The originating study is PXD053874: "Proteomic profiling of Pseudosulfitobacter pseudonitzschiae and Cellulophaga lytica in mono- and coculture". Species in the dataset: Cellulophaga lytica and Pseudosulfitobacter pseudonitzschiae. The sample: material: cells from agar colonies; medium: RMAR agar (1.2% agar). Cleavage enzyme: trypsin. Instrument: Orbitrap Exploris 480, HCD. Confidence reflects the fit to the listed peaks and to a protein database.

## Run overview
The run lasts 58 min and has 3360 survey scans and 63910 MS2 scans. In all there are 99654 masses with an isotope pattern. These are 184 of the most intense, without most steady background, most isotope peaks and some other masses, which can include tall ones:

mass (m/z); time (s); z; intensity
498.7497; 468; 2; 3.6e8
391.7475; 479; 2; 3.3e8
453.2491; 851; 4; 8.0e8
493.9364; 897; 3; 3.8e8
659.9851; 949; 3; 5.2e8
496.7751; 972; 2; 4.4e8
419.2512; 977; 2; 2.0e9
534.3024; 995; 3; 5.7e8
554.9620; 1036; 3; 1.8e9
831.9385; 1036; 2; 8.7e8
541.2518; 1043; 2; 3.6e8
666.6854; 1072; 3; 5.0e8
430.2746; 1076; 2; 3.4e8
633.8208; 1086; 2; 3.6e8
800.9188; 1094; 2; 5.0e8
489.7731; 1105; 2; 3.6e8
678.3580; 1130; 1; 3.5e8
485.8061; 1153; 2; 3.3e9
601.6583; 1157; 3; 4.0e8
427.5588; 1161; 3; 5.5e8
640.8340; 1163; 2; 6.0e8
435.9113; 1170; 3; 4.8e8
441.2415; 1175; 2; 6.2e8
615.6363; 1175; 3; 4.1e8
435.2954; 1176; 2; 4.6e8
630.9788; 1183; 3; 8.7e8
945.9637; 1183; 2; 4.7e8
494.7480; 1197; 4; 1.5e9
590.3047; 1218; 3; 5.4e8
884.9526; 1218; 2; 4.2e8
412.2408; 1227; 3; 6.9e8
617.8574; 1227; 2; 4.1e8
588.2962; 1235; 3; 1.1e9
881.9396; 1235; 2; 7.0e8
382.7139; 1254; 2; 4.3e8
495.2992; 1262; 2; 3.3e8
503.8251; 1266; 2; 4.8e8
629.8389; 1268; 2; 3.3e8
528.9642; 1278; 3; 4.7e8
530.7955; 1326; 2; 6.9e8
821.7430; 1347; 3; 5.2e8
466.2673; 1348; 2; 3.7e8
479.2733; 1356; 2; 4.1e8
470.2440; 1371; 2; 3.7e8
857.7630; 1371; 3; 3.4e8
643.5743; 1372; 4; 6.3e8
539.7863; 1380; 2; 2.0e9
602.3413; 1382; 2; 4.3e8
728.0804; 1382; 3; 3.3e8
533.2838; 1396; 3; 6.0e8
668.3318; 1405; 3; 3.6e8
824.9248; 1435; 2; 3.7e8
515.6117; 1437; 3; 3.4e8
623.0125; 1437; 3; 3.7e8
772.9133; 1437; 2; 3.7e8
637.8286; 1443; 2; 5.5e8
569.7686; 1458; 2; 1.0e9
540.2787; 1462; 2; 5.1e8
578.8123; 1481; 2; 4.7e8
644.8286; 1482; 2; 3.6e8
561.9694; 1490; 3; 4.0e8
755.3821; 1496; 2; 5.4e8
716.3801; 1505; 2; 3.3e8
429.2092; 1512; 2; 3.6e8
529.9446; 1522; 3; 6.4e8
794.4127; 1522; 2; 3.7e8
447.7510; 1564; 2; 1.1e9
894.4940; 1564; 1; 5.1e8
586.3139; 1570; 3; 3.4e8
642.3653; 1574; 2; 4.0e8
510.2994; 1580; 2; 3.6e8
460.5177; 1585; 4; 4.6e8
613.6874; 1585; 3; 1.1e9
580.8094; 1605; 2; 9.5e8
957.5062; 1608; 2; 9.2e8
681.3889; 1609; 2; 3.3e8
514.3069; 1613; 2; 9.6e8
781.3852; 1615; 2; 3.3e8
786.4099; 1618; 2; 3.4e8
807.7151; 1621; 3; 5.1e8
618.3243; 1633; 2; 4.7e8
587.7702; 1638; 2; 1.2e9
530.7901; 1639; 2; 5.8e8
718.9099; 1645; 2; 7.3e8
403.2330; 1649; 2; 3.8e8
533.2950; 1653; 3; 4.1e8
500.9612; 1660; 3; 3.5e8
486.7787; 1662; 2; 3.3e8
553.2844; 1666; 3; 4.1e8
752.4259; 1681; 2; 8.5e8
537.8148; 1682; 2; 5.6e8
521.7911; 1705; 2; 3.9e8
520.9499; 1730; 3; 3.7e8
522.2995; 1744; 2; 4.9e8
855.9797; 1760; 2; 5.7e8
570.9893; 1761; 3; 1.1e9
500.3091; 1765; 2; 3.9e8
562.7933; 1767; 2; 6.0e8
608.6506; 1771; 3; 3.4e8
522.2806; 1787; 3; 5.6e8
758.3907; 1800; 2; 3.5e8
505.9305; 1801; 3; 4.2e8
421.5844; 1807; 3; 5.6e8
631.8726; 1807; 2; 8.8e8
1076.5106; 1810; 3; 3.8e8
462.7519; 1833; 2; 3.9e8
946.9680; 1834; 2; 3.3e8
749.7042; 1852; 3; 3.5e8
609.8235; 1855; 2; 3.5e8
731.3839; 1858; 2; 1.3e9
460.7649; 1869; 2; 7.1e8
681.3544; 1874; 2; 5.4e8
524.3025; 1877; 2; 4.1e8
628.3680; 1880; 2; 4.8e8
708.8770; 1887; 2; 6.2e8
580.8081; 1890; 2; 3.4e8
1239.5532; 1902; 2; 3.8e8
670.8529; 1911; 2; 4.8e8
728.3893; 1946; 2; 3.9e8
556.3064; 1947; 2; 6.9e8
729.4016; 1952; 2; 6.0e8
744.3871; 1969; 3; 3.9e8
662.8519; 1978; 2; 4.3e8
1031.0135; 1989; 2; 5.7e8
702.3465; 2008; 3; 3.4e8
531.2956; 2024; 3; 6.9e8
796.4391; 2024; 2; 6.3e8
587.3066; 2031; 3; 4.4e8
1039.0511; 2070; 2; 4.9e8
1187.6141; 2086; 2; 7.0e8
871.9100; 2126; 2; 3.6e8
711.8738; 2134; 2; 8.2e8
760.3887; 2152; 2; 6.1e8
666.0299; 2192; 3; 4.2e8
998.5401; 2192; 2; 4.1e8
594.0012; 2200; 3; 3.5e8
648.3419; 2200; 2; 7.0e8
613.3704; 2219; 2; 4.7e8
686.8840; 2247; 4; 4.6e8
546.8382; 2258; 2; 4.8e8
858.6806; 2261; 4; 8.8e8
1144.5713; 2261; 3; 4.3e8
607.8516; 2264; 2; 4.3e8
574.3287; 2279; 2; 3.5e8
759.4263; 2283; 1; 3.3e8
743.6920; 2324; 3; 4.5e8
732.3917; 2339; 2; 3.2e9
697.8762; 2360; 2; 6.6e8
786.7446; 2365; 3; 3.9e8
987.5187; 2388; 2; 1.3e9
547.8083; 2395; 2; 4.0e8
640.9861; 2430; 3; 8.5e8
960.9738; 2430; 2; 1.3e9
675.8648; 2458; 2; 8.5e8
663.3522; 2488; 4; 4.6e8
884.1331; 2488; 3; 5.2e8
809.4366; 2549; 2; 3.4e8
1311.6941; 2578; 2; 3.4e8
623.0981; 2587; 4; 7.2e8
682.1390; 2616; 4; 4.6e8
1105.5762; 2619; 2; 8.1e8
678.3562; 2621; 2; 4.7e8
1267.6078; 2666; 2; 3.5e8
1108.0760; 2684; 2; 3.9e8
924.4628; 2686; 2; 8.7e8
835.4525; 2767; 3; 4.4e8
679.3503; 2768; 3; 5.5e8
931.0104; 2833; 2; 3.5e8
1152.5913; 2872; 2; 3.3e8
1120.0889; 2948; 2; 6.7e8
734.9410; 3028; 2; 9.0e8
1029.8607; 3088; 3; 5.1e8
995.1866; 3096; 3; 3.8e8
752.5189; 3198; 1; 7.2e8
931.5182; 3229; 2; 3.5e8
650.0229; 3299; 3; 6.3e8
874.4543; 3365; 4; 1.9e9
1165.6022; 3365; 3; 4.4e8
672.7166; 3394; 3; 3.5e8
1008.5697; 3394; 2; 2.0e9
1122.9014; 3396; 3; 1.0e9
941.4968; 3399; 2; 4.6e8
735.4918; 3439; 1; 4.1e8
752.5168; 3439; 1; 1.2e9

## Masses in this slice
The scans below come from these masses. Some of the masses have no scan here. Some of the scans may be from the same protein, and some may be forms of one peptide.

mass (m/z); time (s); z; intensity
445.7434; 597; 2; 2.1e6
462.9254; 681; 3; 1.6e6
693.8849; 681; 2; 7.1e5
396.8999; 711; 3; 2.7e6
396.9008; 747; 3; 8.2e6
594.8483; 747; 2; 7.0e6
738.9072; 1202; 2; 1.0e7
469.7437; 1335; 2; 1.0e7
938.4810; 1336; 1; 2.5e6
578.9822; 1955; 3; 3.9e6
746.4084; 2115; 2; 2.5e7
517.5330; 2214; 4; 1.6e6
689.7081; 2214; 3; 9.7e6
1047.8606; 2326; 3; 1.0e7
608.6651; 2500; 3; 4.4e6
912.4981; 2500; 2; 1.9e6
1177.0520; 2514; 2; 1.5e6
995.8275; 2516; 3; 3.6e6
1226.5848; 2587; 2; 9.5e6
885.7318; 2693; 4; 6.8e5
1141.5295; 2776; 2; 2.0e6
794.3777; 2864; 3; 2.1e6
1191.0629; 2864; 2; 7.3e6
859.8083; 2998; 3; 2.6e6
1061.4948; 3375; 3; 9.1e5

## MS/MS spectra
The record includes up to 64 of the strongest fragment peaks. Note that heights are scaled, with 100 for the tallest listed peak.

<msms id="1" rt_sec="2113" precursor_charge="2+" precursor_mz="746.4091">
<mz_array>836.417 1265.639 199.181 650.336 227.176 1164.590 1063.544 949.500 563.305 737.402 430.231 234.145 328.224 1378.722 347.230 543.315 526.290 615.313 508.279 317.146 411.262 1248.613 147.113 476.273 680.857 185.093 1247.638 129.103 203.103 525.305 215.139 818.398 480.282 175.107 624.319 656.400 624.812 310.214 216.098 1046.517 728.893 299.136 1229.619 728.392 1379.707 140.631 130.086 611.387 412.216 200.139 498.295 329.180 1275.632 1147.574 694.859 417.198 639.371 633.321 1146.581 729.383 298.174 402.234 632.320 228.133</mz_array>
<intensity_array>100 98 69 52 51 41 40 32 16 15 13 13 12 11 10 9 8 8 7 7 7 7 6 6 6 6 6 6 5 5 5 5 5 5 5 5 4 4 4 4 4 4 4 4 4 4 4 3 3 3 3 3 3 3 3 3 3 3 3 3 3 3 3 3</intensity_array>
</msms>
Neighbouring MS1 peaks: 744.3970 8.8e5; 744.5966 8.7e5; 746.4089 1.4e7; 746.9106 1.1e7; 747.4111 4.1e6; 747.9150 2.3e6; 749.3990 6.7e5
Best match: ILTTNLWSSELSK [very high]
From: UDP-glucose 6-dehydrogenase (Celly_1354, F0RHE0)
Peak assignments: y1 at 147.113, y2 at 234.145, y3 at 347.230, y4 at 476.273, y5 at 563.305, y6 at 650.336, y7 at 836.417, y8 at 949.500, y9 at 1063.544, y10 at 1164.590, y11 at 1265.639, y11++ at 633.321, y12 at 1378.722, b2 at 227.176, b3 at 328.224, b5 at 543.315, b6 at 656.400, y1-H2O at 129.103, y1-NH3 at 130.086, y6-H2O at 632.320, y9-NH3 at 1046.517, y10-H2O at 1146.581, y10-NH3 at 1147.574, y11-H2O at 1247.638, y11-NH3 at 1248.613, y11-H2O++ at 624.319, y11-NH3++ at 624.812, y12-H2O++ at 680.857, b3-H2O at 310.214, b4-H2O at 411.262, b5-H2O at 525.305, b5-NH3 at 526.290, b6-NH3 at 639.371, a2 at 199.181, precursor-H2O++ at 737.402, internal-TT-CO at 175.107, internal-TT-H2O at 185.093, internal-NL-CO at 200.139, internal-TT at 203.103, internal-LT at 215.139, internal-TN at 216.098, internal-NL at 228.133, internal-TTN-H2O at 299.136, internal-TTN at 317.146, internal-TNL at 329.180, internal-SSEL at 417.198, internal-LTTN at 430.231

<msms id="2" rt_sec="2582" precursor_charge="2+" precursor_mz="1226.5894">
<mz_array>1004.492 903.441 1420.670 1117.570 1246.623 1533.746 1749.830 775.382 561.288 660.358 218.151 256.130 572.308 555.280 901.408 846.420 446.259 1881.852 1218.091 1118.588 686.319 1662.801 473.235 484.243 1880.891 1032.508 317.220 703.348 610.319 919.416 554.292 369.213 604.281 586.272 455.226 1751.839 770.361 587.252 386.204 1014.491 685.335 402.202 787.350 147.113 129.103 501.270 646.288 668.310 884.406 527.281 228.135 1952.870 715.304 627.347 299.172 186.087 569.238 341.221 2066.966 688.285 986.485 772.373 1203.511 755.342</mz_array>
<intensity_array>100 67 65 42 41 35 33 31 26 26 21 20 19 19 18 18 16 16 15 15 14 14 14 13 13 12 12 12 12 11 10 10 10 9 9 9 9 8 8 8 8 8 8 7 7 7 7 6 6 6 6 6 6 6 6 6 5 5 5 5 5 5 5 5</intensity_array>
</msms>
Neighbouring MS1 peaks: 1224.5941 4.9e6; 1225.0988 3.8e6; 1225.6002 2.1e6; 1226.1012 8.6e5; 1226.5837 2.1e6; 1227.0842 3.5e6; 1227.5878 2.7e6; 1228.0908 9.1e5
Best match: VSSINAMSELC[+71.0371]EITGADVDEVAK [high]
From: UDP-glucose 6-dehydrogenase (Celly_1354, F0RHE0)
Peak assignments: y1 at 147.113, y2 at 218.151, y3 at 317.220, y4 at 446.259, y5 at 561.288, y6 at 660.358, y7 at 775.382, y8 at 846.420, y9 at 903.441, y10 at 1004.492, y11 at 1117.570, y12 at 1246.623, y13 at 1420.670, y14 at 1533.746, y15 at 1662.801, y16 at 1749.830, y17 at 1880.891, b5 at 501.270, b6 at 572.308, b7 at 703.348, b9 at 919.416, b10 at 1032.508, y1-H2O at 129.103, y10-H2O at 986.485, b3-H2O at 256.130, b4-H2O at 369.213, b5-NH3 at 484.243, b6-H2O at 554.292, b6-NH3 at 555.280, b7-H2O at 685.335, b7-NH3 at 686.319, b8-H2O at 772.373, b9-H2O at 901.408, b10-H2O at 1014.491, precursor-NH3++ at 1218.091, internal-NA at 186.087, internal-IN at 228.135, internal-INA at 299.172, internal-SINA at 386.204, internal-SSIN at 402.202

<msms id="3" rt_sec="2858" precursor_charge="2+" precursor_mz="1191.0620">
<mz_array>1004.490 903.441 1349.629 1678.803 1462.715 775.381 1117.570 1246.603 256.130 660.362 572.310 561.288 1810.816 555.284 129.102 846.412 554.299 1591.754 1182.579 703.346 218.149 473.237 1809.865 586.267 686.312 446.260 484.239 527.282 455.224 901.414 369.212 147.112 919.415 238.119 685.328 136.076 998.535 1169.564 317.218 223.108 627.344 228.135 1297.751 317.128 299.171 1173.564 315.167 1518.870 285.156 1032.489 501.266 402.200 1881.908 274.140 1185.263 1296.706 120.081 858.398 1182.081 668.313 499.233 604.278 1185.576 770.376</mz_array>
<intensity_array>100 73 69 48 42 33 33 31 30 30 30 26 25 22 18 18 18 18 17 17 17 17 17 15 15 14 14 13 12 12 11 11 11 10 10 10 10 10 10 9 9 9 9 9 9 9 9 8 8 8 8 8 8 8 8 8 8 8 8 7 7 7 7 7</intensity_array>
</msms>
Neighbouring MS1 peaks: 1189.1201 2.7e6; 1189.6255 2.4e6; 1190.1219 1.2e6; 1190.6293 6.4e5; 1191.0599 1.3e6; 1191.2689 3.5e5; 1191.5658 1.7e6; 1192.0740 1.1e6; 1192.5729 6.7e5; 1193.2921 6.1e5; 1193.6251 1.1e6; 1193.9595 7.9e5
Relative to scan 2, this peptide measures about 71.05 Da lighter. Recurring here: that scan's y5, y6, y7, y8, y9, y10, y11 and y12. Moved by the same mass: scan 2's y13 to 1349.629, y14 to 1462.715, y15 to 1591.754, y16 to 1678.803.
Best match: VSSINAMSELCEITGADVDEVAK [high]
From: UDP-glucose 6-dehydrogenase (Celly_1354, F0RHE0)
Peak assignments: y1 at 147.112, y2 at 218.149, y3 at 317.218, y4 at 446.260, y5 at 561.288, y6 at 660.362, y7 at 775.381, y8 at 846.412, y9 at 903.441, y10 at 1004.490, y11 at 1117.570, y12 at 1246.603, y13 at 1349.629, y14 at 1462.715, y15 at 1591.754, y16 at 1678.803, b3 at 274.140, b5 at 501.266, b6 at 572.310, b7 at 703.346, b9 at 919.415, b10 at 1032.489, y1-H2O at 129.102, b3-H2O at 256.130, b4-H2O at 369.212, b5-NH3 at 484.239, b6-H2O at 554.299, b6-NH3 at 555.284, b7-H2O at 685.328, b7-NH3 at 686.312, b9-H2O at 901.414, internal-IN at 228.135, internal-INA at 299.171, internal-SIN at 315.167, internal-NAM at 317.128, internal-SSIN at 402.200

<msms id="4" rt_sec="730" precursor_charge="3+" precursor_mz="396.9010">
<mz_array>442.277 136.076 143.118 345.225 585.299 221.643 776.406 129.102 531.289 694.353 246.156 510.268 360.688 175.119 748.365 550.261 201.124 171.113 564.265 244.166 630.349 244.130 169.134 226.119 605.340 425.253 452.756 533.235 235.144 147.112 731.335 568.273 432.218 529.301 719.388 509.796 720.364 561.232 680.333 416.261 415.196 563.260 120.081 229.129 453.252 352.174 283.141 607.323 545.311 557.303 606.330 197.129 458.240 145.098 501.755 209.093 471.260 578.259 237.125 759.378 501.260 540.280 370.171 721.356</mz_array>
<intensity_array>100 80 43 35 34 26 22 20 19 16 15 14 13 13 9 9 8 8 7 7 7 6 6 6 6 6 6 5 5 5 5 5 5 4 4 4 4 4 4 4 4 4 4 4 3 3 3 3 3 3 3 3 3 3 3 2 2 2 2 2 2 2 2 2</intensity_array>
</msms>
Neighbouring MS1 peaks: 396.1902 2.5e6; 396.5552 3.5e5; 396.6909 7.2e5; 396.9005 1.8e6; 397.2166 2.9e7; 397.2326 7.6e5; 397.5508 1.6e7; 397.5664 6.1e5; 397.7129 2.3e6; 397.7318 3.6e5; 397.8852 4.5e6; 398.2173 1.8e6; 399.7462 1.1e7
Best match: VATSDKIVVEK [high]
From: UDP-glucose 6-dehydrogenase (Celly_1354, F0RHE0)
Peak assignments: y1 at 147.112, y9++ at 509.796, y10++ at 545.311, b2 at 171.113, y1-H2O at 129.102, b6-NH3 at 585.299, a2 at 143.118, a3 at 244.166
Probably mixed in: GIDKGNYPVAR, 3+, precursor 397.22. Ions: y1 at 175.119, y2 at 246.156, y3 at 345.225, y4 at 442.277, y5 at 605.340, y6 at 719.388, b7 at 748.365, y7 at 776.406

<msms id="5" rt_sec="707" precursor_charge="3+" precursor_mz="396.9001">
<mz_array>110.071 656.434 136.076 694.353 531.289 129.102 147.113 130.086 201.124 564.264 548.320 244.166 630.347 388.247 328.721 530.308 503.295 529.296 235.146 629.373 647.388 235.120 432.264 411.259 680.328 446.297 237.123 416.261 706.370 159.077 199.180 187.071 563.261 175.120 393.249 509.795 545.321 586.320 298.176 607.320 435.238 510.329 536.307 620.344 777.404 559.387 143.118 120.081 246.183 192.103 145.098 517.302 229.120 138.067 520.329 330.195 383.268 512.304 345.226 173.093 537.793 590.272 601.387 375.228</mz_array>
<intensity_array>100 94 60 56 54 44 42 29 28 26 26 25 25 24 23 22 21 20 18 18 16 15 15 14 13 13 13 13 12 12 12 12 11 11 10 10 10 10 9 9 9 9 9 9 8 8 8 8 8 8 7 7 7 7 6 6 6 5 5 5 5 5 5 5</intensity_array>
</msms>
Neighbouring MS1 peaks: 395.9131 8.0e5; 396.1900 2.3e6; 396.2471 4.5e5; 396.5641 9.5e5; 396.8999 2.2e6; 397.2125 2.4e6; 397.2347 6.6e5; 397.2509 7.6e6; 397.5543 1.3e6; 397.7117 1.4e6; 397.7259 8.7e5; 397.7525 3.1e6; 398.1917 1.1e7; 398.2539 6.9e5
Same precursor as scan 4 and at about the same time. Shared peaks include that scan's y1, y9++ and y10++.
Best match: VATSDKIVVEK [high]
From: UDP-glucose 6-dehydrogenase (Celly_1354, F0RHE0)
Peak assignments: y1 at 147.113, y3 at 375.228, y9++ at 509.795, y10++ at 545.321, y1-H2O at 129.102, y1-NH3 at 130.086, y10-H2O++ at 536.307, a2 at 143.118, a3 at 244.166
Probably mixed in: HPISIVK, 2+, precursor 397.25. Ions: b2 at 235.120, y2 at 246.183, b4 at 435.238, y4 at 446.297, b5 at 548.320, b6 at 647.388, y6 at 656.434

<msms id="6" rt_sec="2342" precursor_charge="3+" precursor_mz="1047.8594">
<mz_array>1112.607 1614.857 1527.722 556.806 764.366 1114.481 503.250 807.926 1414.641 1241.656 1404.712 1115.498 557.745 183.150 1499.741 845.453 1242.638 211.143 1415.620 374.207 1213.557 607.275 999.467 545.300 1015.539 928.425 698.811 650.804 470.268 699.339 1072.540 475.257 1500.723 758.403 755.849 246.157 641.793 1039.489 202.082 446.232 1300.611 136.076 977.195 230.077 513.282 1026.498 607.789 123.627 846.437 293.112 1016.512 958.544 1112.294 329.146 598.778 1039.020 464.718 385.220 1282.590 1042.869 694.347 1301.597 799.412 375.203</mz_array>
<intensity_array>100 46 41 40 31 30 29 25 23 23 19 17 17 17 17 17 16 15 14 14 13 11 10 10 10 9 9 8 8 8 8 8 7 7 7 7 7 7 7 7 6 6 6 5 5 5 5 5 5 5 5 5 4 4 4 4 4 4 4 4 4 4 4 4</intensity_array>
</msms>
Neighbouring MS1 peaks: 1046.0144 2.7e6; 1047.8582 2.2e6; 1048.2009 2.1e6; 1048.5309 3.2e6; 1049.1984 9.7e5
Best match: RIDQWNDADVSNIPIYEPGLSNVVAEAR [very high]
From: UDP-glucose 6-dehydrogenase (Celly_1354, F0RHE0)
Peak assignments: y2 at 246.157, y3 at 375.203, y4 at 446.232, y5 at 545.300, y7 at 758.403, y8 at 845.453, y9 at 958.544, y10 at 1015.539, y11 at 1112.607, y11++ at 556.806, y12 at 1241.656, y13 at 1404.712, y15 at 1614.857, y15++ at 807.926, b3 at 385.220, b4 at 513.282, b7 at 928.425, b7++ at 464.718, b8 at 999.467, b9 at 1114.481, b9++ at 557.745, b10 at 1213.557, b10++ at 607.275, b11 at 1300.611, b11++ at 650.804, b12 at 1414.641, b13 at 1527.722, b13++ at 764.366, y13-NH3++ at 694.347, y15-NH3++ at 799.412, b10-NH3++ at 598.778, b11-H2O at 1282.590, b11-H2O++ at 641.793, b12-H2O++ at 698.811, b13-NH3++ at 755.849, internal-IP-CO at 183.150, internal-SN at 202.082, internal-IP at 211.143, internal-ND at 230.077, internal-YE at 293.112, internal-PIY at 374.207, internal-PIYE at 503.250, imm(Y) at 136.076

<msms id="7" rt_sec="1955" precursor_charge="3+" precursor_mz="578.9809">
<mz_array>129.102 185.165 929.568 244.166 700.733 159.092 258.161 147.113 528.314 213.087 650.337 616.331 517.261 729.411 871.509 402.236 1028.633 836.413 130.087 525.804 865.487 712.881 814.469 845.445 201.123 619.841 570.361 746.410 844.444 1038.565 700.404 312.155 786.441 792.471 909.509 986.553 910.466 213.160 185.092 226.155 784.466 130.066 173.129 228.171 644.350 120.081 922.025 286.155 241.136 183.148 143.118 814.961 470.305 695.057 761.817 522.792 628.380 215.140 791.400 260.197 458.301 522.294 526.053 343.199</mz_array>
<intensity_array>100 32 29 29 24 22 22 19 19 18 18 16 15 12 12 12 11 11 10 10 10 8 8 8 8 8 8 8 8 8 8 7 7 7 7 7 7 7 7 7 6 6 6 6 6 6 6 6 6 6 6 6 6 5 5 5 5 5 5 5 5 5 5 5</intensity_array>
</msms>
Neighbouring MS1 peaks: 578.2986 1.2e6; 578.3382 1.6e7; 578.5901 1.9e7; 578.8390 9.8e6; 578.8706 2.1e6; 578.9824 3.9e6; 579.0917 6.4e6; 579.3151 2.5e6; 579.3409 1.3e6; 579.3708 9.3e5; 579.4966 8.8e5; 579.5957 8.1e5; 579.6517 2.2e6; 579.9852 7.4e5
Against scan 1, the neutral mass is about 243.12 Da heavier. Recurring here: that scan's y1, y6 and y7. Moved by the same mass: scan 1's b2 to 470.305 (b4 here), b5 to 786.441 (b7 here).
Best match: DKILTTNLWSSELSK [high]
From: UDP-glucose 6-dehydrogenase (Celly_1354, F0RHE0)
Peak assignments: y1 at 147.113, y6 at 650.337, y7 at 836.413, y13++ at 746.410, b4 at 470.305, b7 at 786.441, y1-H2O at 129.102, y1-NH3 at 130.087, imm(W) at 159.092

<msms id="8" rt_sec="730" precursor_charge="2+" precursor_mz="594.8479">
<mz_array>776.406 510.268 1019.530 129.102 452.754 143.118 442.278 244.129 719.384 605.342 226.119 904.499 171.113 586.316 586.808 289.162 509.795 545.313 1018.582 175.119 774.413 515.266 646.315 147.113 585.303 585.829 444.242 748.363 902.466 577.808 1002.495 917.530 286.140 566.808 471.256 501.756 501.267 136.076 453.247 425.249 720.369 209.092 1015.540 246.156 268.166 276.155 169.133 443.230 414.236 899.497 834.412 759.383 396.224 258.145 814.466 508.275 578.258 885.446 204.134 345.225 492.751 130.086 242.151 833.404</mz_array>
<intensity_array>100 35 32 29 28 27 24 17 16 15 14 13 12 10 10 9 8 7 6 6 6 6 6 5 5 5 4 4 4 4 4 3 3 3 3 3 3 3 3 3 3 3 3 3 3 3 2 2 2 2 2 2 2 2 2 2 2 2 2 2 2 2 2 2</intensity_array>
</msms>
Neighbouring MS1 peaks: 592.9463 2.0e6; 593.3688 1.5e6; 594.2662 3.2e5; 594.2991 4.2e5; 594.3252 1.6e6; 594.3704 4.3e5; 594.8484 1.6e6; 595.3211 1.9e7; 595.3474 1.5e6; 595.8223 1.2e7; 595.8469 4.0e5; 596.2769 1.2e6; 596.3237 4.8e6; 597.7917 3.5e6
Same neutral mass as scan 4, at another charge and at about the same time. Shared peaks include scan 4's b2, y1, y9++ and y10++.
Best match: VATSDKIVVEK [high]
From: UDP-glucose 6-dehydrogenase (Celly_1354, F0RHE0)
Peak assignments: y1 at 147.113, y2 at 276.155, y8 at 917.530, y9 at 1018.582, y9++ at 509.795, y10++ at 545.313, b2 at 171.113, b8 at 814.466, y1-H2O at 129.102, y1-NH3 at 130.086, y2-H2O at 258.145, a2 at 143.118
Probably mixed in: GIDKGNYPVAR, 2+, precursor 595.32. Ions: y1 at 175.119, y2 at 246.156, b3 at 286.140, y3 at 345.225, b4 at 414.236, y4 at 442.278, b5 at 471.256, b6 at 585.303, y5 at 605.342, y6 at 719.384, b7 at 748.363, y7 at 776.406, y8 at 904.499, y9 at 1019.530

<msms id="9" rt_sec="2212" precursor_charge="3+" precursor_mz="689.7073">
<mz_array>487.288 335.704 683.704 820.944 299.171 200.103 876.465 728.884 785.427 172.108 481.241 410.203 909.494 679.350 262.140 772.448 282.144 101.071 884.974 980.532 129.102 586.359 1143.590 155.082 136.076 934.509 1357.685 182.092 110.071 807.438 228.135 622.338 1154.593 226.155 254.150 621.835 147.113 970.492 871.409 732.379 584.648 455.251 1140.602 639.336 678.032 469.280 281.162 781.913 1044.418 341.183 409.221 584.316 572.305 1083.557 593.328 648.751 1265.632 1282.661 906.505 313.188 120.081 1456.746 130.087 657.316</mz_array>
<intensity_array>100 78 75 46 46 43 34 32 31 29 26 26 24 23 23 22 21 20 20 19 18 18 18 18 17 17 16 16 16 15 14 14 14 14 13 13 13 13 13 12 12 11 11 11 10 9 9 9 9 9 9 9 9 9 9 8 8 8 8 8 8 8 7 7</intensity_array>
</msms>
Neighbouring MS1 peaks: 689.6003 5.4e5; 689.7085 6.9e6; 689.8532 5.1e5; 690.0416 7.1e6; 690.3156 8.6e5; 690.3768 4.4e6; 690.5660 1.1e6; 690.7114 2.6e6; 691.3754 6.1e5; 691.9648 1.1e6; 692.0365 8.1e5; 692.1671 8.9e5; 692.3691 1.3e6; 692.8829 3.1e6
Best match: QAVQALVDVYAHWVPKDK [very high]
From: UDP-glucose 6-dehydrogenase (Celly_1354, F0RHE0)
Peak assignments: y1 at 147.113, y2 at 262.140, y4 at 487.288, y5 at 586.359, y7 at 909.494, y7++ at 455.251, y8 at 980.532, y9 at 1143.590, y9++ at 572.305, y10++ at 621.835, y11 at 1357.685, y11++ at 679.350, y12++ at 728.884, y13++ at 785.427, y14++ at 820.944, y15++ at 884.974, y16++ at 934.509, b2 at 200.103, b3 at 299.171, y1-H2O at 129.102, y1-NH3 at 130.087, y4-H2O at 469.280, y15-NH3++ at 876.465, b2-H2O at 182.092, b3-H2O at 281.162, b3-NH3 at 282.144, b4-H2O at 409.221, b4-NH3 at 410.203, b5-NH3 at 481.241, b8-H2O at 807.438, b9-H2O at 906.505, b11-H2O at 1140.602, b12-H2O++ at 639.336, b13-H2O++ at 732.379, b14-H2O++ at 781.913, a1 at 101.071, a2 at 172.108, precursor-H2O+++ at 683.704, internal-PK at 226.155, internal-VQ at 228.135, internal-QAL at 313.188, internal-PKD at 341.183, imm(H) at 110.071, imm(Y) at 136.076, y10++ isotope at 622.338

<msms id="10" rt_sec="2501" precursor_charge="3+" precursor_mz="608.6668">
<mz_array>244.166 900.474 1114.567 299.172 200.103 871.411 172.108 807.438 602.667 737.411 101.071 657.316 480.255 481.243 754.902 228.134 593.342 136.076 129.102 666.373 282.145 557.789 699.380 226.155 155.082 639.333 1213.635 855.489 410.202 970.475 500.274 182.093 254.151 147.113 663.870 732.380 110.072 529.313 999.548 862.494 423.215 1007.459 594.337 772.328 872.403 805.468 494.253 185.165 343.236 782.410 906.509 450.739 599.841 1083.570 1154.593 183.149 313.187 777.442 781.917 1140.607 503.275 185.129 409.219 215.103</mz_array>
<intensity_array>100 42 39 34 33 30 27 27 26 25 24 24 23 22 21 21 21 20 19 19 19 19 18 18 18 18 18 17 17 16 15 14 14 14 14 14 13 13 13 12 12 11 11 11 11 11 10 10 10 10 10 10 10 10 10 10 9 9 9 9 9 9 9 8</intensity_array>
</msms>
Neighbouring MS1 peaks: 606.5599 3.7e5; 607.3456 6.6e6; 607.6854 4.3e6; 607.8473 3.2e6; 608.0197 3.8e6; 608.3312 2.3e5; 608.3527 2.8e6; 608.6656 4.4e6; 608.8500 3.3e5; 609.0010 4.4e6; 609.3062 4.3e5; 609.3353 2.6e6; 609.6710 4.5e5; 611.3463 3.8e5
Against scan 9, this peptide measures about 243.12 Da lighter. Recurring here: that scan's b2, b3 and y1. Shifted by that mass: that scan's y4 to 244.166 (y2 here), y5 to 343.236 (y3 here), y7 to 666.373 (y5 here), y8 to 737.411 (y6 here), y9 to 900.474 (y7 here).
Best match: QAVQALVDVYAHWVPK [very high]
From: UDP-glucose 6-dehydrogenase (Celly_1354, F0RHE0)
Peak assignments: y1 at 147.113, y2 at 244.166, y3 at 343.236, y4 at 529.313, y5 at 666.373, y6 at 737.411, y7 at 900.474, y7++ at 450.739, y8 at 999.548, y8++ at 500.274, y9 at 1114.567, y9++ at 557.789, y10 at 1213.635, y11++ at 663.870, y12++ at 699.380, b2 at 200.103, b3 at 299.172, y1-H2O at 129.102, y2-H2O at 226.155, y13-NH3++ at 754.902, b2-H2O at 182.093, b3-NH3 at 282.145, b4-H2O at 409.219, b4-NH3 at 410.202, b5-H2O at 480.255, b5-NH3 at 481.243, b6-H2O at 593.342, b8-H2O at 807.438, b9-H2O at 906.509, b11-H2O at 1140.607, b12-H2O++ at 639.333, b13-H2O++ at 732.380, b14-H2O++ at 781.917, b14-NH3++ at 782.410, a1 at 101.071, a2 at 172.108, precursor-H2O+++ at 602.667, internal-AL at 185.129, internal-VD at 215.103, internal-VQ at 228.134, internal-QAL at 313.187, internal-HWV at 423.215, internal-AHWV at 494.253, imm(H) at 110.072, imm(Y) at 136.076

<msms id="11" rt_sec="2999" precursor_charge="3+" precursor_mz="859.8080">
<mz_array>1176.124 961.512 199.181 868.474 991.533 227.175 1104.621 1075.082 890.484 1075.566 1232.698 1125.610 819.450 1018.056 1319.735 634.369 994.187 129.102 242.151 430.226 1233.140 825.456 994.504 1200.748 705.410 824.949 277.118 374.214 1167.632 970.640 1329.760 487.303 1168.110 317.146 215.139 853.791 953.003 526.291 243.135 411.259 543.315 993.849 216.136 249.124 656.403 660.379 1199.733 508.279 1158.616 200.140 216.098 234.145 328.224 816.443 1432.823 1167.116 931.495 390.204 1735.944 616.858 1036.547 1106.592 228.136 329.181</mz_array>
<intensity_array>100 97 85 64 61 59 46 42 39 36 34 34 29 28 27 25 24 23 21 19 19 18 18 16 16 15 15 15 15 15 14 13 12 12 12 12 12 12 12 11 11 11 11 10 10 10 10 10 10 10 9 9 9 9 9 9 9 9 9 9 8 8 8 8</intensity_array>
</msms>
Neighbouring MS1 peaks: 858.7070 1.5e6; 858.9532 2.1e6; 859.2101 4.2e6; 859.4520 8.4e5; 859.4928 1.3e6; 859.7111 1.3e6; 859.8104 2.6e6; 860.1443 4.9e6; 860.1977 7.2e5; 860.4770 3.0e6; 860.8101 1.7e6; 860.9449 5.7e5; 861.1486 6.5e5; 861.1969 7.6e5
Relative to scan 1, the neutral mass is about 1085.60 Da heavier. Recurring here: that scan's b2, b3, b5 and b6. Moved by the same mass, divided by the ion's charge: scan 1's y1 to 1232.698 (y11 here), y2 to 1319.735 (y12 here), y3 to 1432.823 (y13 here), y6 to 1735.944 (y16 here), y11++ to 1176.124 (y21++ here).
Best match: ILTTNLWSSELSKLTANAFLAQR [very high]
From: UDP-glucose 6-dehydrogenase (Celly_1354, F0RHE0)
Peak assignments: y3 at 374.214, y4 at 487.303, y5 at 634.369, y6 at 705.410, y7 at 819.450, y8 at 890.484, y9 at 991.533, y10 at 1104.621, y11 at 1232.698, y11++ at 616.858, y12 at 1319.735, y12++ at 660.379, y13 at 1432.823, y15++ at 824.949, y16 at 1735.944, y16++ at 868.474, y17++ at 961.512, y18++ at 1018.056, y19++ at 1075.082, y20++ at 1125.610, y21++ at 1176.124, b2 at 227.175, b3 at 328.224, b5 at 543.315, b6 at 656.403, y15-NH3++ at 816.443, y17-NH3++ at 953.003, y21-H2O++ at 1167.116, b4-H2O at 411.259, b5-NH3 at 526.291, b7-NH3 at 825.456, a2 at 199.181, precursor-H2O+++ at 853.791, internal-NL-CO at 200.140, internal-LT at 215.139, internal-TN at 216.098, internal-SK at 216.136, internal-NL at 228.136, internal-EL at 243.135, internal-TTN at 317.146, internal-TNL at 329.181

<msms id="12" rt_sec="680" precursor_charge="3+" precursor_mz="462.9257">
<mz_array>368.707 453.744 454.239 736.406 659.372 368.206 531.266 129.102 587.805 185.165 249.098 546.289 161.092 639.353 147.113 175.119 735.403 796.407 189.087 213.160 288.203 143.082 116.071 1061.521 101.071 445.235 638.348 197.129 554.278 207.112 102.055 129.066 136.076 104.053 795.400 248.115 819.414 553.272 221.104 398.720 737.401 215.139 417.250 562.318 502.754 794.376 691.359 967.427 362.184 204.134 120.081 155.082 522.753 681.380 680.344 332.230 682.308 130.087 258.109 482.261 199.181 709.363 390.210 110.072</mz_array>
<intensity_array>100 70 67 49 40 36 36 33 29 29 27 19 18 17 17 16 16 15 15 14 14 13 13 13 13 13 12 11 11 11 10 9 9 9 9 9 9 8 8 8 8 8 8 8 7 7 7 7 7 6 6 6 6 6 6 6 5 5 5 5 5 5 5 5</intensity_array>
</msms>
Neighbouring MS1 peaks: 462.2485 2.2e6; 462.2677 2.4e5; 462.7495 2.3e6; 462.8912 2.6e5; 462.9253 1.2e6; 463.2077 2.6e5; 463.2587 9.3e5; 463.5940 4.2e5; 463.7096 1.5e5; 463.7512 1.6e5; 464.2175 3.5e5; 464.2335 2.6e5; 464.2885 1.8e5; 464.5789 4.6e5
Best match: VLIGGQQETEKGK [very high]
From: UDP-glucose 6-dehydrogenase (Celly_1354, F0RHE0)
Peak assignments: y1 at 147.113, y2 at 204.134, y3 at 332.230, y5 at 562.318, y6 at 691.359, y7 at 819.414, y9++ at 502.754, y10 at 1061.521, y10++ at 531.266, y11++ at 587.805, b2 at 213.160, y1-H2O at 129.102, y1-NH3 at 130.087, y10-NH3++ at 522.753, a2 at 185.165, imm(Q) at 101.071, imm(E) at 102.055

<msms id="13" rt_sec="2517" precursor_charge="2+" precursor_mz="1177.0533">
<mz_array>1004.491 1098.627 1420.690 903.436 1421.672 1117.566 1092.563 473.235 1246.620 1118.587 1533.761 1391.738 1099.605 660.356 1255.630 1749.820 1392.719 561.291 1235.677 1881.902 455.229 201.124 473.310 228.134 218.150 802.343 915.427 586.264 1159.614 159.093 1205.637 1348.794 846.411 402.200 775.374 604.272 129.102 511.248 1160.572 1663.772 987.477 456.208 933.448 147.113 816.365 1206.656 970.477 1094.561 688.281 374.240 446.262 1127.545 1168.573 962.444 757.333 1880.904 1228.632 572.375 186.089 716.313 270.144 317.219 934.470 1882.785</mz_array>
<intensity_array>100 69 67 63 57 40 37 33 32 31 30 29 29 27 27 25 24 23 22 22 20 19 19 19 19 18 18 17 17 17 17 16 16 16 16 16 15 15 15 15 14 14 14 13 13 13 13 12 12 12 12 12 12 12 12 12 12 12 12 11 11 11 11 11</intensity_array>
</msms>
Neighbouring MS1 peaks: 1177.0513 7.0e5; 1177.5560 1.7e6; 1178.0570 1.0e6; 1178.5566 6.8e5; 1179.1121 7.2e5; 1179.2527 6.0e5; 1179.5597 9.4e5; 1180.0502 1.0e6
Relative to scan 2, this peptide measures about 99.07 Da lighter. The peaks in common include scan 2's y8, y9, y10, y11, y12, y13, y14 and y16. Moved by the same mass: that scan's b5 to 402.200 (b4 here), b6 to 473.235 (b5 here), b7 to 604.272 (b6 here), b10 to 933.448 (b9 here).
Best match: SSINAMSELC[+71.0371]EITGADVDEVAK [high]
From: UDP-glucose 6-dehydrogenase (Celly_1354, F0RHE0)
Peak assignments: y1 at 147.113, y2 at 218.150, y3 at 317.219, y4 at 446.262, y5 at 561.291, y6 at 660.356, y7 at 775.374, y8 at 846.411, y9 at 903.436, y10 at 1004.491, y11 at 1117.566, y12 at 1246.620, y13 at 1420.690, y14 at 1533.761, y16 at 1749.820, b4 at 402.200, b5 at 473.235, b6 at 604.272, b9 at 933.448, y1-H2O at 129.102, y2-NH3 at 201.124, y10-NH3 at 987.477, b3-H2O at 270.144, b5-H2O at 455.229, b5-NH3 at 456.208, b6-H2O at 586.264, b8-H2O at 802.343, b9-H2O at 915.427, internal-NA at 186.089, internal-IN at 228.134

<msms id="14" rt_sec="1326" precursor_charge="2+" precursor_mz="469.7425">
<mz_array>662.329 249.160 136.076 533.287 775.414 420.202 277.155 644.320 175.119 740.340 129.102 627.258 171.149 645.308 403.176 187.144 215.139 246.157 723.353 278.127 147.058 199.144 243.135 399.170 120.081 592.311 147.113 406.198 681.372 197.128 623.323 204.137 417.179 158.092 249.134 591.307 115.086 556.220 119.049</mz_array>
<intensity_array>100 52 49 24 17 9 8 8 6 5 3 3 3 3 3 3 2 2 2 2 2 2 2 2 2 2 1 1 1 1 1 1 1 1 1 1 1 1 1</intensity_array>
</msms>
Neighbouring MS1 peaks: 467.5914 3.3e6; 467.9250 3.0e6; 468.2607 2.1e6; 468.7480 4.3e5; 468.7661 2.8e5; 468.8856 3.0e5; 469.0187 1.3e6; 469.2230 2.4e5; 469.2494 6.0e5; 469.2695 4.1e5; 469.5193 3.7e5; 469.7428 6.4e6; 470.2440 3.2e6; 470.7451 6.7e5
Best match: YIELC[+71.0371]AR [high]
From: UDP-glucose 6-dehydrogenase (Celly_1354, F0RHE0)
Peak assignments: y1 at 175.119, y2 at 246.157, y3 at 420.202, y4 at 533.287, y5 at 662.329, y6 at 775.414, b2 at 277.155, b3 at 406.198, y1-NH3 at 158.092, y3-NH3 at 403.176, y5-H2O at 644.320, y5-NH3 at 645.308, a2 at 249.160, internal-IE-CO at 215.139, internal-IE at 243.135, internal-ELC[+71.0371]-H2O at 399.170, internal-ELC[+71.0371] at 417.179, imm(Y) at 136.076

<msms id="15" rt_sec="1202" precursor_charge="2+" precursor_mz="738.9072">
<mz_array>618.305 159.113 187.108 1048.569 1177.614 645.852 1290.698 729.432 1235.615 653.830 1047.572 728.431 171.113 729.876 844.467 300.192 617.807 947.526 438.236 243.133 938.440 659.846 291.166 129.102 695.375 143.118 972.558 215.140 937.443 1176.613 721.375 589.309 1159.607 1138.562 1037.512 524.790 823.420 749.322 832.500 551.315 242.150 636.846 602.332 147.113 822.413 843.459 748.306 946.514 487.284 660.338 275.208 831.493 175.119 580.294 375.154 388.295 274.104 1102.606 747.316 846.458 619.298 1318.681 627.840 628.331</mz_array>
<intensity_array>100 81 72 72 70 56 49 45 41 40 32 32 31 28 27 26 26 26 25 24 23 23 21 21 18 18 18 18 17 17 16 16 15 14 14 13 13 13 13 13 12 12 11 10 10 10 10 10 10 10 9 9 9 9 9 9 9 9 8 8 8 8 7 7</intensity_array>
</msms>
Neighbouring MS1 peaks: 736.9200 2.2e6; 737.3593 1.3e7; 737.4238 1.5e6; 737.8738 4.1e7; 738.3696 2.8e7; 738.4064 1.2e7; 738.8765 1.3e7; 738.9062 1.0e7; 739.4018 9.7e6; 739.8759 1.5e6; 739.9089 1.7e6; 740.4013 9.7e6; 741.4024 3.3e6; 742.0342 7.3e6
Best match: none found
Seems to contain ions of: SVLETDNVTELKK, 2+, precursor 738.40. Ions: y1 at 147.113, b2 at 187.108, y2 at 275.208, b3 at 300.192, y3 at 388.295, y7 at 831.493, y8 at 946.514, y9 at 1047.572, y10 at 1176.613

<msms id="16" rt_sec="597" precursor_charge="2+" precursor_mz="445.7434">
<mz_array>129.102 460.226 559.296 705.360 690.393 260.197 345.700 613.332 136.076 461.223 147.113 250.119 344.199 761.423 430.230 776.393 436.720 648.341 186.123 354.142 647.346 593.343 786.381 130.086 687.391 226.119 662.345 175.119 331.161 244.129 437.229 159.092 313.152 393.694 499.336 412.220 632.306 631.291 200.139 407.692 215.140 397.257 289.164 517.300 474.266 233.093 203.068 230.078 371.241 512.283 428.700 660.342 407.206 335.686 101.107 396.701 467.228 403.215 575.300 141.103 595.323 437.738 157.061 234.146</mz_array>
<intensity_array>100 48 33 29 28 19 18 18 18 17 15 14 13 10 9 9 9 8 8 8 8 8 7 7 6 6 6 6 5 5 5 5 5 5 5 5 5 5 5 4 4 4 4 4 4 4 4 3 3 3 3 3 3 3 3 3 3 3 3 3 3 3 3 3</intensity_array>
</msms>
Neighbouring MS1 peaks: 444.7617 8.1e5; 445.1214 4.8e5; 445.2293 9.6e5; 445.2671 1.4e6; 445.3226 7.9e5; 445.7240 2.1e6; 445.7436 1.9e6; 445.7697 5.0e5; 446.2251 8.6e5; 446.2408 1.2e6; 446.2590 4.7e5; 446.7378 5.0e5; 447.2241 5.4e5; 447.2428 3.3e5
Best match: GKGMAADLK [very high]
From: UDP-glucose 6-dehydrogenase (Celly_1354, F0RHE0)
Peak assignments: y1 at 147.113, y2 at 260.197, y5 at 517.300, y6 at 648.341, y7 at 705.360, b2 at 186.123, b7 at 631.291, y1-H2O at 129.102, y1-NH3 at 130.086, b3-NH3 at 226.119, b6-NH3++ at 250.119, precursor-NH3++ at 437.229, imm(K) at 101.107

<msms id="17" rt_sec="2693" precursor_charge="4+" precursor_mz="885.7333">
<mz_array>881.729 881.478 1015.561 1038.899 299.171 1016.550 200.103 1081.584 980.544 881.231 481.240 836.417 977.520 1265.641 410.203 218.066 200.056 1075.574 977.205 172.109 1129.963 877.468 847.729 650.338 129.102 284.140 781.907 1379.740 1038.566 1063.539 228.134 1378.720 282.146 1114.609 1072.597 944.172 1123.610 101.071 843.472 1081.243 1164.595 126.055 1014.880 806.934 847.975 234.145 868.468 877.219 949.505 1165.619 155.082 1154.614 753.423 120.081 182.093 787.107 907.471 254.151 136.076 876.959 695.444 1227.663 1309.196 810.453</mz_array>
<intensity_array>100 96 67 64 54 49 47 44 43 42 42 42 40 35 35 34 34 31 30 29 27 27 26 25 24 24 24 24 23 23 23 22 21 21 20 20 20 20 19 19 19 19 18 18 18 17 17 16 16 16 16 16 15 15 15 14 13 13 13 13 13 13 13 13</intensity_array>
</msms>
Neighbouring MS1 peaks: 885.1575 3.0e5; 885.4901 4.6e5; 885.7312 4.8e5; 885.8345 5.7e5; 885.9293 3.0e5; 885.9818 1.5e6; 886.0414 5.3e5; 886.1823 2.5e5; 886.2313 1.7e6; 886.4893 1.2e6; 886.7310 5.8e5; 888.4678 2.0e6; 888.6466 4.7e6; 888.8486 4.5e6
Against scan 1, this peptide measures about 2048.10 Da heavier. Recurring here: that scan's y2, y6, y7, y8, y9, y10, y11 and y12.
Best match: QAVQALVDVYAHWVPKDKILTTNLWSSELSK [very high]
From: UDP-glucose 6-dehydrogenase (Celly_1354, F0RHE0)
Peak assignments: y2 at 234.145, y6 at 650.338, y7 at 836.417, y8 at 949.505, y9 at 1063.539, y10 at 1164.595, y11 at 1265.641, y12 at 1378.720, y14++ at 810.453, y17++ at 980.544, y24+++ at 944.172, y25+++ at 977.205, y26+++ at 1014.880, y27+++ at 1038.566, y28+++ at 1081.243, b2 at 200.103, b3 at 299.171, b19++ at 1081.584, y1-H2O at 129.102, y19-NH3++ at 1114.609, b2-H2O at 182.093, b3-NH3 at 282.146, b4-NH3 at 410.203, b5-NH3 at 481.240, b14-H2O++ at 781.907, b18-NH3++ at 1016.550, b19-H2O++ at 1072.597, a1 at 101.071, a2 at 172.109, precursor-H2O++++ at 881.231, precursor-NH3++++ at 881.478, internal-VQ at 228.134, internal-PKDKIL at 695.444, imm(Y) at 136.076, precursor-NH3++++ isotope at 881.729, y27+++ isotope at 1038.899

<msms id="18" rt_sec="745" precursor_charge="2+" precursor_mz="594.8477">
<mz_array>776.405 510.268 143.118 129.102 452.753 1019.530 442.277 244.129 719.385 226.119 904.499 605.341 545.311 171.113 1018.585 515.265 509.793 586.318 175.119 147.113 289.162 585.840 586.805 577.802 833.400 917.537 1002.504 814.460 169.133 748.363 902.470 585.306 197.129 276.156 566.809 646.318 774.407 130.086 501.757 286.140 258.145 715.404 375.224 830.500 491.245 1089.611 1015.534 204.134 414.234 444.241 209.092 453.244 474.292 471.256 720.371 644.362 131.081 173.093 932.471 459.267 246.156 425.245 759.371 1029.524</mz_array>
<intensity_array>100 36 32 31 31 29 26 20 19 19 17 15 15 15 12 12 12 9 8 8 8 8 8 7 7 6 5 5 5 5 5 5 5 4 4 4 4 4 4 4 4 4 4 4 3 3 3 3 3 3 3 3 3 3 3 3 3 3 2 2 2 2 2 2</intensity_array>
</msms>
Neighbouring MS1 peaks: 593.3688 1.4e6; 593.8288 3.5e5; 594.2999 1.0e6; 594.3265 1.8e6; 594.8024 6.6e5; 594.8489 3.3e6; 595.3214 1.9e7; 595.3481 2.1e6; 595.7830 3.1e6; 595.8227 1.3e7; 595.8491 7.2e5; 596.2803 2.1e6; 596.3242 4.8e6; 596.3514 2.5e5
The same neutral mass as scan 4, in a different charge state and at about the same time. Recurring here: scan 4's b2, y1, y9++ and y10++.
Best match: VATSDKIVVEK [very high]
From: UDP-glucose 6-dehydrogenase (Celly_1354, F0RHE0)
Peak assignments: y1 at 147.113, y2 at 276.156, y3 at 375.224, y4 at 474.292, y7 at 830.500, y8 at 917.537, y8++ at 459.267, y9 at 1018.585, y9++ at 509.793, y10 at 1089.611, y10++ at 545.311, b2 at 171.113, b7 at 715.404, b8 at 814.460, y1-H2O at 129.102, y1-NH3 at 130.086, y2-H2O at 258.145, a2 at 143.118, precursor-H2O++ at 585.840
Probably mixed in: GIDKGNYPVAR, 2+, precursor 595.32. Ions: y1 at 175.119, y2 at 246.156, b3 at 286.140, b4 at 414.234, y4 at 442.277, b5 at 471.256, y5 at 605.341, y6 at 719.385, b7 at 748.363, y7 at 776.405, y8 at 904.499, y9 at 1019.530

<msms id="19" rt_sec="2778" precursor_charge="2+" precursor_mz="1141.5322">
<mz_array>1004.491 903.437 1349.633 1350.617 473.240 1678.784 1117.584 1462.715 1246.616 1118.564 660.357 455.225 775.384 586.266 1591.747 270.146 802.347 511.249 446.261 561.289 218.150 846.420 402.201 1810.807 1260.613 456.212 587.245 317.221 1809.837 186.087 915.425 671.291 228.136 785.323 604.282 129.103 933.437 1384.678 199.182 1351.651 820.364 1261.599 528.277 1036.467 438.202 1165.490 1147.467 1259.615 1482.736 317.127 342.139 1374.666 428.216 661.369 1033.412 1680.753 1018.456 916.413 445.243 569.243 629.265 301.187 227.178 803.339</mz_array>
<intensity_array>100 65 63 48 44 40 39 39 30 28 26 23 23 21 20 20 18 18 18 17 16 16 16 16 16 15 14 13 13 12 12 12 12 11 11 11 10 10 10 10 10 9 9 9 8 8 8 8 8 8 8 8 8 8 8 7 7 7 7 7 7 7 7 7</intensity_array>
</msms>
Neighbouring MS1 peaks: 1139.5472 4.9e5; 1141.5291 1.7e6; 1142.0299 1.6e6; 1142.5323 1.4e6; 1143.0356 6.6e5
Against scan 13, this peptide measures about 71.04 Da lighter. Shared peaks include scan 13's y5, y6, y7, y8, y9, y10, y11 and y12.
Best match: SINAM[+15.9949]SELC[+71.0371]EITGADVDEVAK [moderate] / SINASM[+15.9949]ELC[+71.0371]EITGADVDEVAK [very low]
The peaks leave doubt about the order of one residue pair.
From: UDP-glucose 6-dehydrogenase (Celly_1354, F0RHE0), if the peptide is right
Peak assignments (best match): y2 at 218.150, y3 at 317.221, y4 at 446.261, y5 at 561.289, y6 at 660.357, y7 at 775.384, y8 at 846.420, y9 at 903.437, y10 at 1004.491, y11 at 1117.584, y12 at 1246.616, b10 at 1165.490, y1-H2O at 129.103, b10-H2O at 1147.467

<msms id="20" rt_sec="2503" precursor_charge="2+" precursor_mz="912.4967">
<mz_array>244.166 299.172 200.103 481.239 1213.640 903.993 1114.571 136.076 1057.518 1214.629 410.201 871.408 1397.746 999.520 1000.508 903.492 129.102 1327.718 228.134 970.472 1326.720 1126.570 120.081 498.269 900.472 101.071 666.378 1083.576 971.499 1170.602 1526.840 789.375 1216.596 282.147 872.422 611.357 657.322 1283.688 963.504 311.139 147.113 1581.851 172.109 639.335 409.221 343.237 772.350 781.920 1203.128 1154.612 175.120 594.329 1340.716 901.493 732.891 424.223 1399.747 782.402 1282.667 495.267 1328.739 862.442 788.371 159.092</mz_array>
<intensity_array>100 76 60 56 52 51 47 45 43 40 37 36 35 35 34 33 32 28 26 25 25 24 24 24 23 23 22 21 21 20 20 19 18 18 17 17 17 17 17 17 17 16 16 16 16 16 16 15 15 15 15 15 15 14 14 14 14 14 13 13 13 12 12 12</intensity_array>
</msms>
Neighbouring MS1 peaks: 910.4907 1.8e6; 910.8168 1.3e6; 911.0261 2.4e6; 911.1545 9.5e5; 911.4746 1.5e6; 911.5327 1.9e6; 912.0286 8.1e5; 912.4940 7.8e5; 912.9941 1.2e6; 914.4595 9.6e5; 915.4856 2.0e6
The same neutral mass as scan 10, in a different charge state and at about the same time. Shared peaks include that scan's b3, y1, y2, y3, y5, y7, y9 and y10.
Best match: QAVQALVDVYAHWVPK [very high]
From: UDP-glucose 6-dehydrogenase (Celly_1354, F0RHE0)
Peak assignments: y1 at 147.113, y2 at 244.166, y3 at 343.237, y5 at 666.378, y7 at 900.472, y9 at 1114.571, y10 at 1213.640, y11 at 1326.720, b2 at 200.103, b3 at 299.172, b5 at 498.269, b6 at 611.357, y1-H2O at 129.102, b3-NH3 at 282.147, b4-H2O at 409.221, b4-NH3 at 410.201, b5-NH3 at 481.239, b6-NH3 at 594.329, b12-H2O++ at 639.335, b14-NH3++ at 782.402, a1 at 101.071, a2 at 172.109, precursor-H2O++ at 903.492, internal-VQ at 228.134, imm(Y) at 136.076, imm(W) at 159.092, precursor-H2O++ isotope at 903.993, y11 isotope at 1327.718

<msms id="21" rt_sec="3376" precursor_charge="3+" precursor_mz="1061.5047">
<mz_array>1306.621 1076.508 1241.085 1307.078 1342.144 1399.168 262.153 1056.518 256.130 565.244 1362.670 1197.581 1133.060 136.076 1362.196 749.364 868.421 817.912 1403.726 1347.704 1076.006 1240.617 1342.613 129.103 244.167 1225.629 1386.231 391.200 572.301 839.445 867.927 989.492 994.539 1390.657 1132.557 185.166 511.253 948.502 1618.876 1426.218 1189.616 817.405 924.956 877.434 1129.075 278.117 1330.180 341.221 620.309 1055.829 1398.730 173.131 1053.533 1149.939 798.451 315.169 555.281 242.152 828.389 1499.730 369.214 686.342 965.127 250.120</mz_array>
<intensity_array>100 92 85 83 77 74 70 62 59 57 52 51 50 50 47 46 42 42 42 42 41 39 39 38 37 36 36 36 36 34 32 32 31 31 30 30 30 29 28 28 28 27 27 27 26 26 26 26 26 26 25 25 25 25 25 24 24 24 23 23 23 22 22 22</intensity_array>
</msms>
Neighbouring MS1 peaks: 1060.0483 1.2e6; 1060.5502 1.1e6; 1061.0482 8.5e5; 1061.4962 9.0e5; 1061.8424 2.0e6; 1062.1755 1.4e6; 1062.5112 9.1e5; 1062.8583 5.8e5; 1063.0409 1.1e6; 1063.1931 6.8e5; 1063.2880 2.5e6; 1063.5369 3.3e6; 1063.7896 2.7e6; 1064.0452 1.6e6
Best match: VSSINAMSELC[+71.0371]EITGADVDEVAKAIGMDSR [high]
From: UDP-glucose 6-dehydrogenase (Celly_1354, F0RHE0)
Peak assignments: y2 at 262.153, y5 at 565.244, y7 at 749.364, y9 at 948.502, y16++ at 817.405, y17++ at 867.927, y20++ at 1076.006, y21++ at 1132.557, b3-H2O at 256.130, b4-H2O at 369.214, b6-NH3 at 555.281, precursor-NH3+++ at 1055.829, internal-AIG at 242.152, internal-SIN at 315.169, y16++ isotope at 817.912, y17++ isotope at 868.421, y20++ isotope at 1076.508, y21++ isotope at 1133.060

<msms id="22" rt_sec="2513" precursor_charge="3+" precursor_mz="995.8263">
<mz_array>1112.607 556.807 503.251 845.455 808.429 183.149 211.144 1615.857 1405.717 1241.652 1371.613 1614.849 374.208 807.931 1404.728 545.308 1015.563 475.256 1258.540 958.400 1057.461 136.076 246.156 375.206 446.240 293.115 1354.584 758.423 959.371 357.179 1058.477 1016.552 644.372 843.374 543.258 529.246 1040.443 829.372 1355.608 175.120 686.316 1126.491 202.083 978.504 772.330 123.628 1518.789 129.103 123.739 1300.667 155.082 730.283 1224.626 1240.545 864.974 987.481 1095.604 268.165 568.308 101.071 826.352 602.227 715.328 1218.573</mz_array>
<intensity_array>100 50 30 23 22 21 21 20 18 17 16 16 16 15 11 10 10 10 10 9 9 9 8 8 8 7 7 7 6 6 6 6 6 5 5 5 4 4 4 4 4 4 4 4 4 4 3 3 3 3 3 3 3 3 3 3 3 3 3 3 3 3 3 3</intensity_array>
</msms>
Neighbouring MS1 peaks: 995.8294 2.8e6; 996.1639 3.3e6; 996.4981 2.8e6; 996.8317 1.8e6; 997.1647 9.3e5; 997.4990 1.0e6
Compared with scan 6, this peptide measures about 156.10 Da lighter. Recurring here: that scan's y5, y8, y11, y11++, y12, y13, y15 and y15++. Shifted by that mass: scan 6's b4 to 357.179 (b3 here), b7 to 772.330 (b6 here), b8 to 843.374 (b7 here), b9 to 958.400 (b8 here), b10 to 1057.461 (b9 here).
Best match: IDQWNDADVSNIPIYEPGLSNVVAEAR [very high]
From: UDP-glucose 6-dehydrogenase (Celly_1354, F0RHE0)
Peak assignments: y1 at 175.120, y2 at 246.156, y4 at 446.240, y5 at 545.308, y6 at 644.372, y7 at 758.423, y8 at 845.455, y10 at 1015.563, y11 at 1112.607, y11++ at 556.807, y12 at 1241.652, y13 at 1404.728, y15 at 1614.849, y15++ at 807.931, b3 at 357.179, b4 at 543.258, b6 at 772.330, b7 at 843.374, b8 at 958.400, b9 at 1057.461, b11 at 1258.540, b12 at 1371.613, y12-NH3 at 1224.626, b7-NH3 at 826.352, b9-NH3 at 1040.443, b10-H2O at 1126.491, b11-H2O at 1240.545, b12-NH3 at 1354.584, internal-PG at 155.082, internal-IP-CO at 183.149, internal-SN at 202.083, internal-IP at 211.144, internal-PGL at 268.165, internal-YE at 293.115, internal-PIY at 374.208, internal-PIYE at 503.251, internal-PGLSNV at 568.308, imm(Q) at 101.071, imm(Y) at 136.076, y15++ isotope at 808.429, y15 isotope at 1615.857

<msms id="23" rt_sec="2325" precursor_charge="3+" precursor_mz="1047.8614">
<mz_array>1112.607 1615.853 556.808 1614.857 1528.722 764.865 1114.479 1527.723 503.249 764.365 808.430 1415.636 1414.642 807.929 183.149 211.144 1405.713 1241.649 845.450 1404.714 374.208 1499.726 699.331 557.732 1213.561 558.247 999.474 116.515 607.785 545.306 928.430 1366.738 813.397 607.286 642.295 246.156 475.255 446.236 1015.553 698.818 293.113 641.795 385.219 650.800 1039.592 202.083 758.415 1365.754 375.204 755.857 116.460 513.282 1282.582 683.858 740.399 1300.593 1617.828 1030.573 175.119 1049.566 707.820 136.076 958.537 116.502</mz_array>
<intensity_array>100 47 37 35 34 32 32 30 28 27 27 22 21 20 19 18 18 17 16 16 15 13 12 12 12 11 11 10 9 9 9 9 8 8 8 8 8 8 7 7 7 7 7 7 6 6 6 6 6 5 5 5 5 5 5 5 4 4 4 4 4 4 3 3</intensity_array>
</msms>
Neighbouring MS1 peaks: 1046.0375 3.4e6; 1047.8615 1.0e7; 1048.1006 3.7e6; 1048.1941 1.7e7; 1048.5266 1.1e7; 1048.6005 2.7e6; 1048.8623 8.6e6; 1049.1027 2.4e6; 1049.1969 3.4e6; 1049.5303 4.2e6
Same precursor as scan 6 and at about the same time. Recurring here: that scan's y9, y10, y11, y11++, y12, y13, y15 and y15++.
Best match: RIDQWNDADVSNIPIYEPGLSNVVAEAR [very high]
From: UDP-glucose 6-dehydrogenase (Celly_1354, F0RHE0)
Peak assignments: y1 at 175.119, y2 at 246.156, y4 at 446.236, y5 at 545.306, y7 at 758.415, y8 at 845.450, y9 at 958.537, y10 at 1015.553, y11 at 1112.607, y11++ at 556.808, y12 at 1241.649, y13 at 1404.714, y15 at 1614.857, y15++ at 807.929, b3 at 385.219, b4 at 513.282, b6 at 813.397, b7 at 928.430, b8 at 999.474, b10 at 1213.561, b10++ at 607.286, b11 at 1300.593, b11++ at 650.800, b12 at 1414.642, b12++ at 707.820, b13 at 1527.723, b13++ at 764.365, y7-H2O at 740.399, b11-H2O at 1282.582, b11-H2O++ at 641.795, b12-H2O++ at 698.818, b13-NH3++ at 755.857, a13 at 1499.726, internal-IP-CO at 183.149, internal-SN at 202.083, internal-IP at 211.144, internal-YE at 293.113, internal-PIY at 374.208, internal-PIYE at 503.249, imm(Y) at 136.076, b10++ isotope at 607.785, b11-H2O++ isotope at 642.295, b13++ isotope at 764.865, y15++ isotope at 808.430, y13 isotope at 1405.713, b12 isotope at 1415.636, b13 isotope at 1528.722, y15 isotope at 1615.853

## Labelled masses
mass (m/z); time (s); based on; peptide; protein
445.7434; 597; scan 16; GKGMAADLK; UDP-glucose 6-dehydrogenase (F0RHE0)
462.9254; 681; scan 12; VLIGGQQETEKGK; UDP-glucose 6-dehydrogenase (F0RHE0)
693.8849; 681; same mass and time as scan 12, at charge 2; VLIGGQQETEKGK; UDP-glucose 6-dehydrogenase (F0RHE0)
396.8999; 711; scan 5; VATSDKIVVEK; UDP-glucose 6-dehydrogenase (F0RHE0)
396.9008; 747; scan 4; VATSDKIVVEK; UDP-glucose 6-dehydrogenase (F0RHE0)
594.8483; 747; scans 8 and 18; VATSDKIVVEK; UDP-glucose 6-dehydrogenase (F0RHE0)
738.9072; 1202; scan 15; unknown; -
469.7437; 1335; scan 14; YIELC[+71.0371]AR; UDP-glucose 6-dehydrogenase (F0RHE0)
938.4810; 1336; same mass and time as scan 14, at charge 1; YIELC[+71.0371]AR; UDP-glucose 6-dehydrogenase (F0RHE0)
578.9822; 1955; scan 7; DKILTTNLWSSELSK; UDP-glucose 6-dehydrogenase (F0RHE0)
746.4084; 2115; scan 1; ILTTNLWSSELSK; UDP-glucose 6-dehydrogenase (F0RHE0)
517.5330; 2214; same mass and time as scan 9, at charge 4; QAVQALVDVYAHWVPKDK; UDP-glucose 6-dehydrogenase (F0RHE0)
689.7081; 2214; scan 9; QAVQALVDVYAHWVPKDK; UDP-glucose 6-dehydrogenase (F0RHE0)
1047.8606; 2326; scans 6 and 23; RIDQWNDADVSNIPIYEPGLSNVVAEAR; UDP-glucose 6-dehydrogenase (F0RHE0)
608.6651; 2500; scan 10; QAVQALVDVYAHWVPK; UDP-glucose 6-dehydrogenase (F0RHE0)
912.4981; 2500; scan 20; QAVQALVDVYAHWVPK; UDP-glucose 6-dehydrogenase (F0RHE0)
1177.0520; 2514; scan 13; SSINAMSELC[+71.0371]EITGADVDEVAK; UDP-glucose 6-dehydrogenase (F0RHE0)
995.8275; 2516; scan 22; IDQWNDADVSNIPIYEPGLSNVVAEAR; UDP-glucose 6-dehydrogenase (F0RHE0)
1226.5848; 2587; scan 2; VSSINAMSELC[+71.0371]EITGADVDEVAK; UDP-glucose 6-dehydrogenase (F0RHE0)
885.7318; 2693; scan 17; QAVQALVDVYAHWVPKDKILTTNLWSSELSK; UDP-glucose 6-dehydrogenase (F0RHE0)
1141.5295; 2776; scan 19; SINAM[+15.9949]SELC[+71.0371]EITGADVDEVAK (uncertain); UDP-glucose 6-dehydrogenase (F0RHE0), if the peptide is right
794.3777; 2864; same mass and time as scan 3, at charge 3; VSSINAMSELCEITGADVDEVAK; UDP-glucose 6-dehydrogenase (F0RHE0)
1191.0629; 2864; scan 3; VSSINAMSELCEITGADVDEVAK; UDP-glucose 6-dehydrogenase (F0RHE0)
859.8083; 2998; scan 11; ILTTNLWSSELSKLTANAFLAQR; UDP-glucose 6-dehydrogenase (F0RHE0)
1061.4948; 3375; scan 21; VSSINAMSELC[+71.0371]EITGADVDEVAKAIGMDSR; UDP-glucose 6-dehydrogenase (F0RHE0)

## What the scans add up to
- Scans 1, 2, 3, 4, 5, 6, 7, 8, 9, 10, 11, 12, 13, 14, 16, 17, 18, 20, 21, 22 and 23: 15 peptides of UDP-glucose 6-dehydrogenase (Celly_1354, F0RHE0). These scans cover residues 39-66, 100-115, 120-130 and 178-261 of its 466 residues. Scan 19 may belong here too.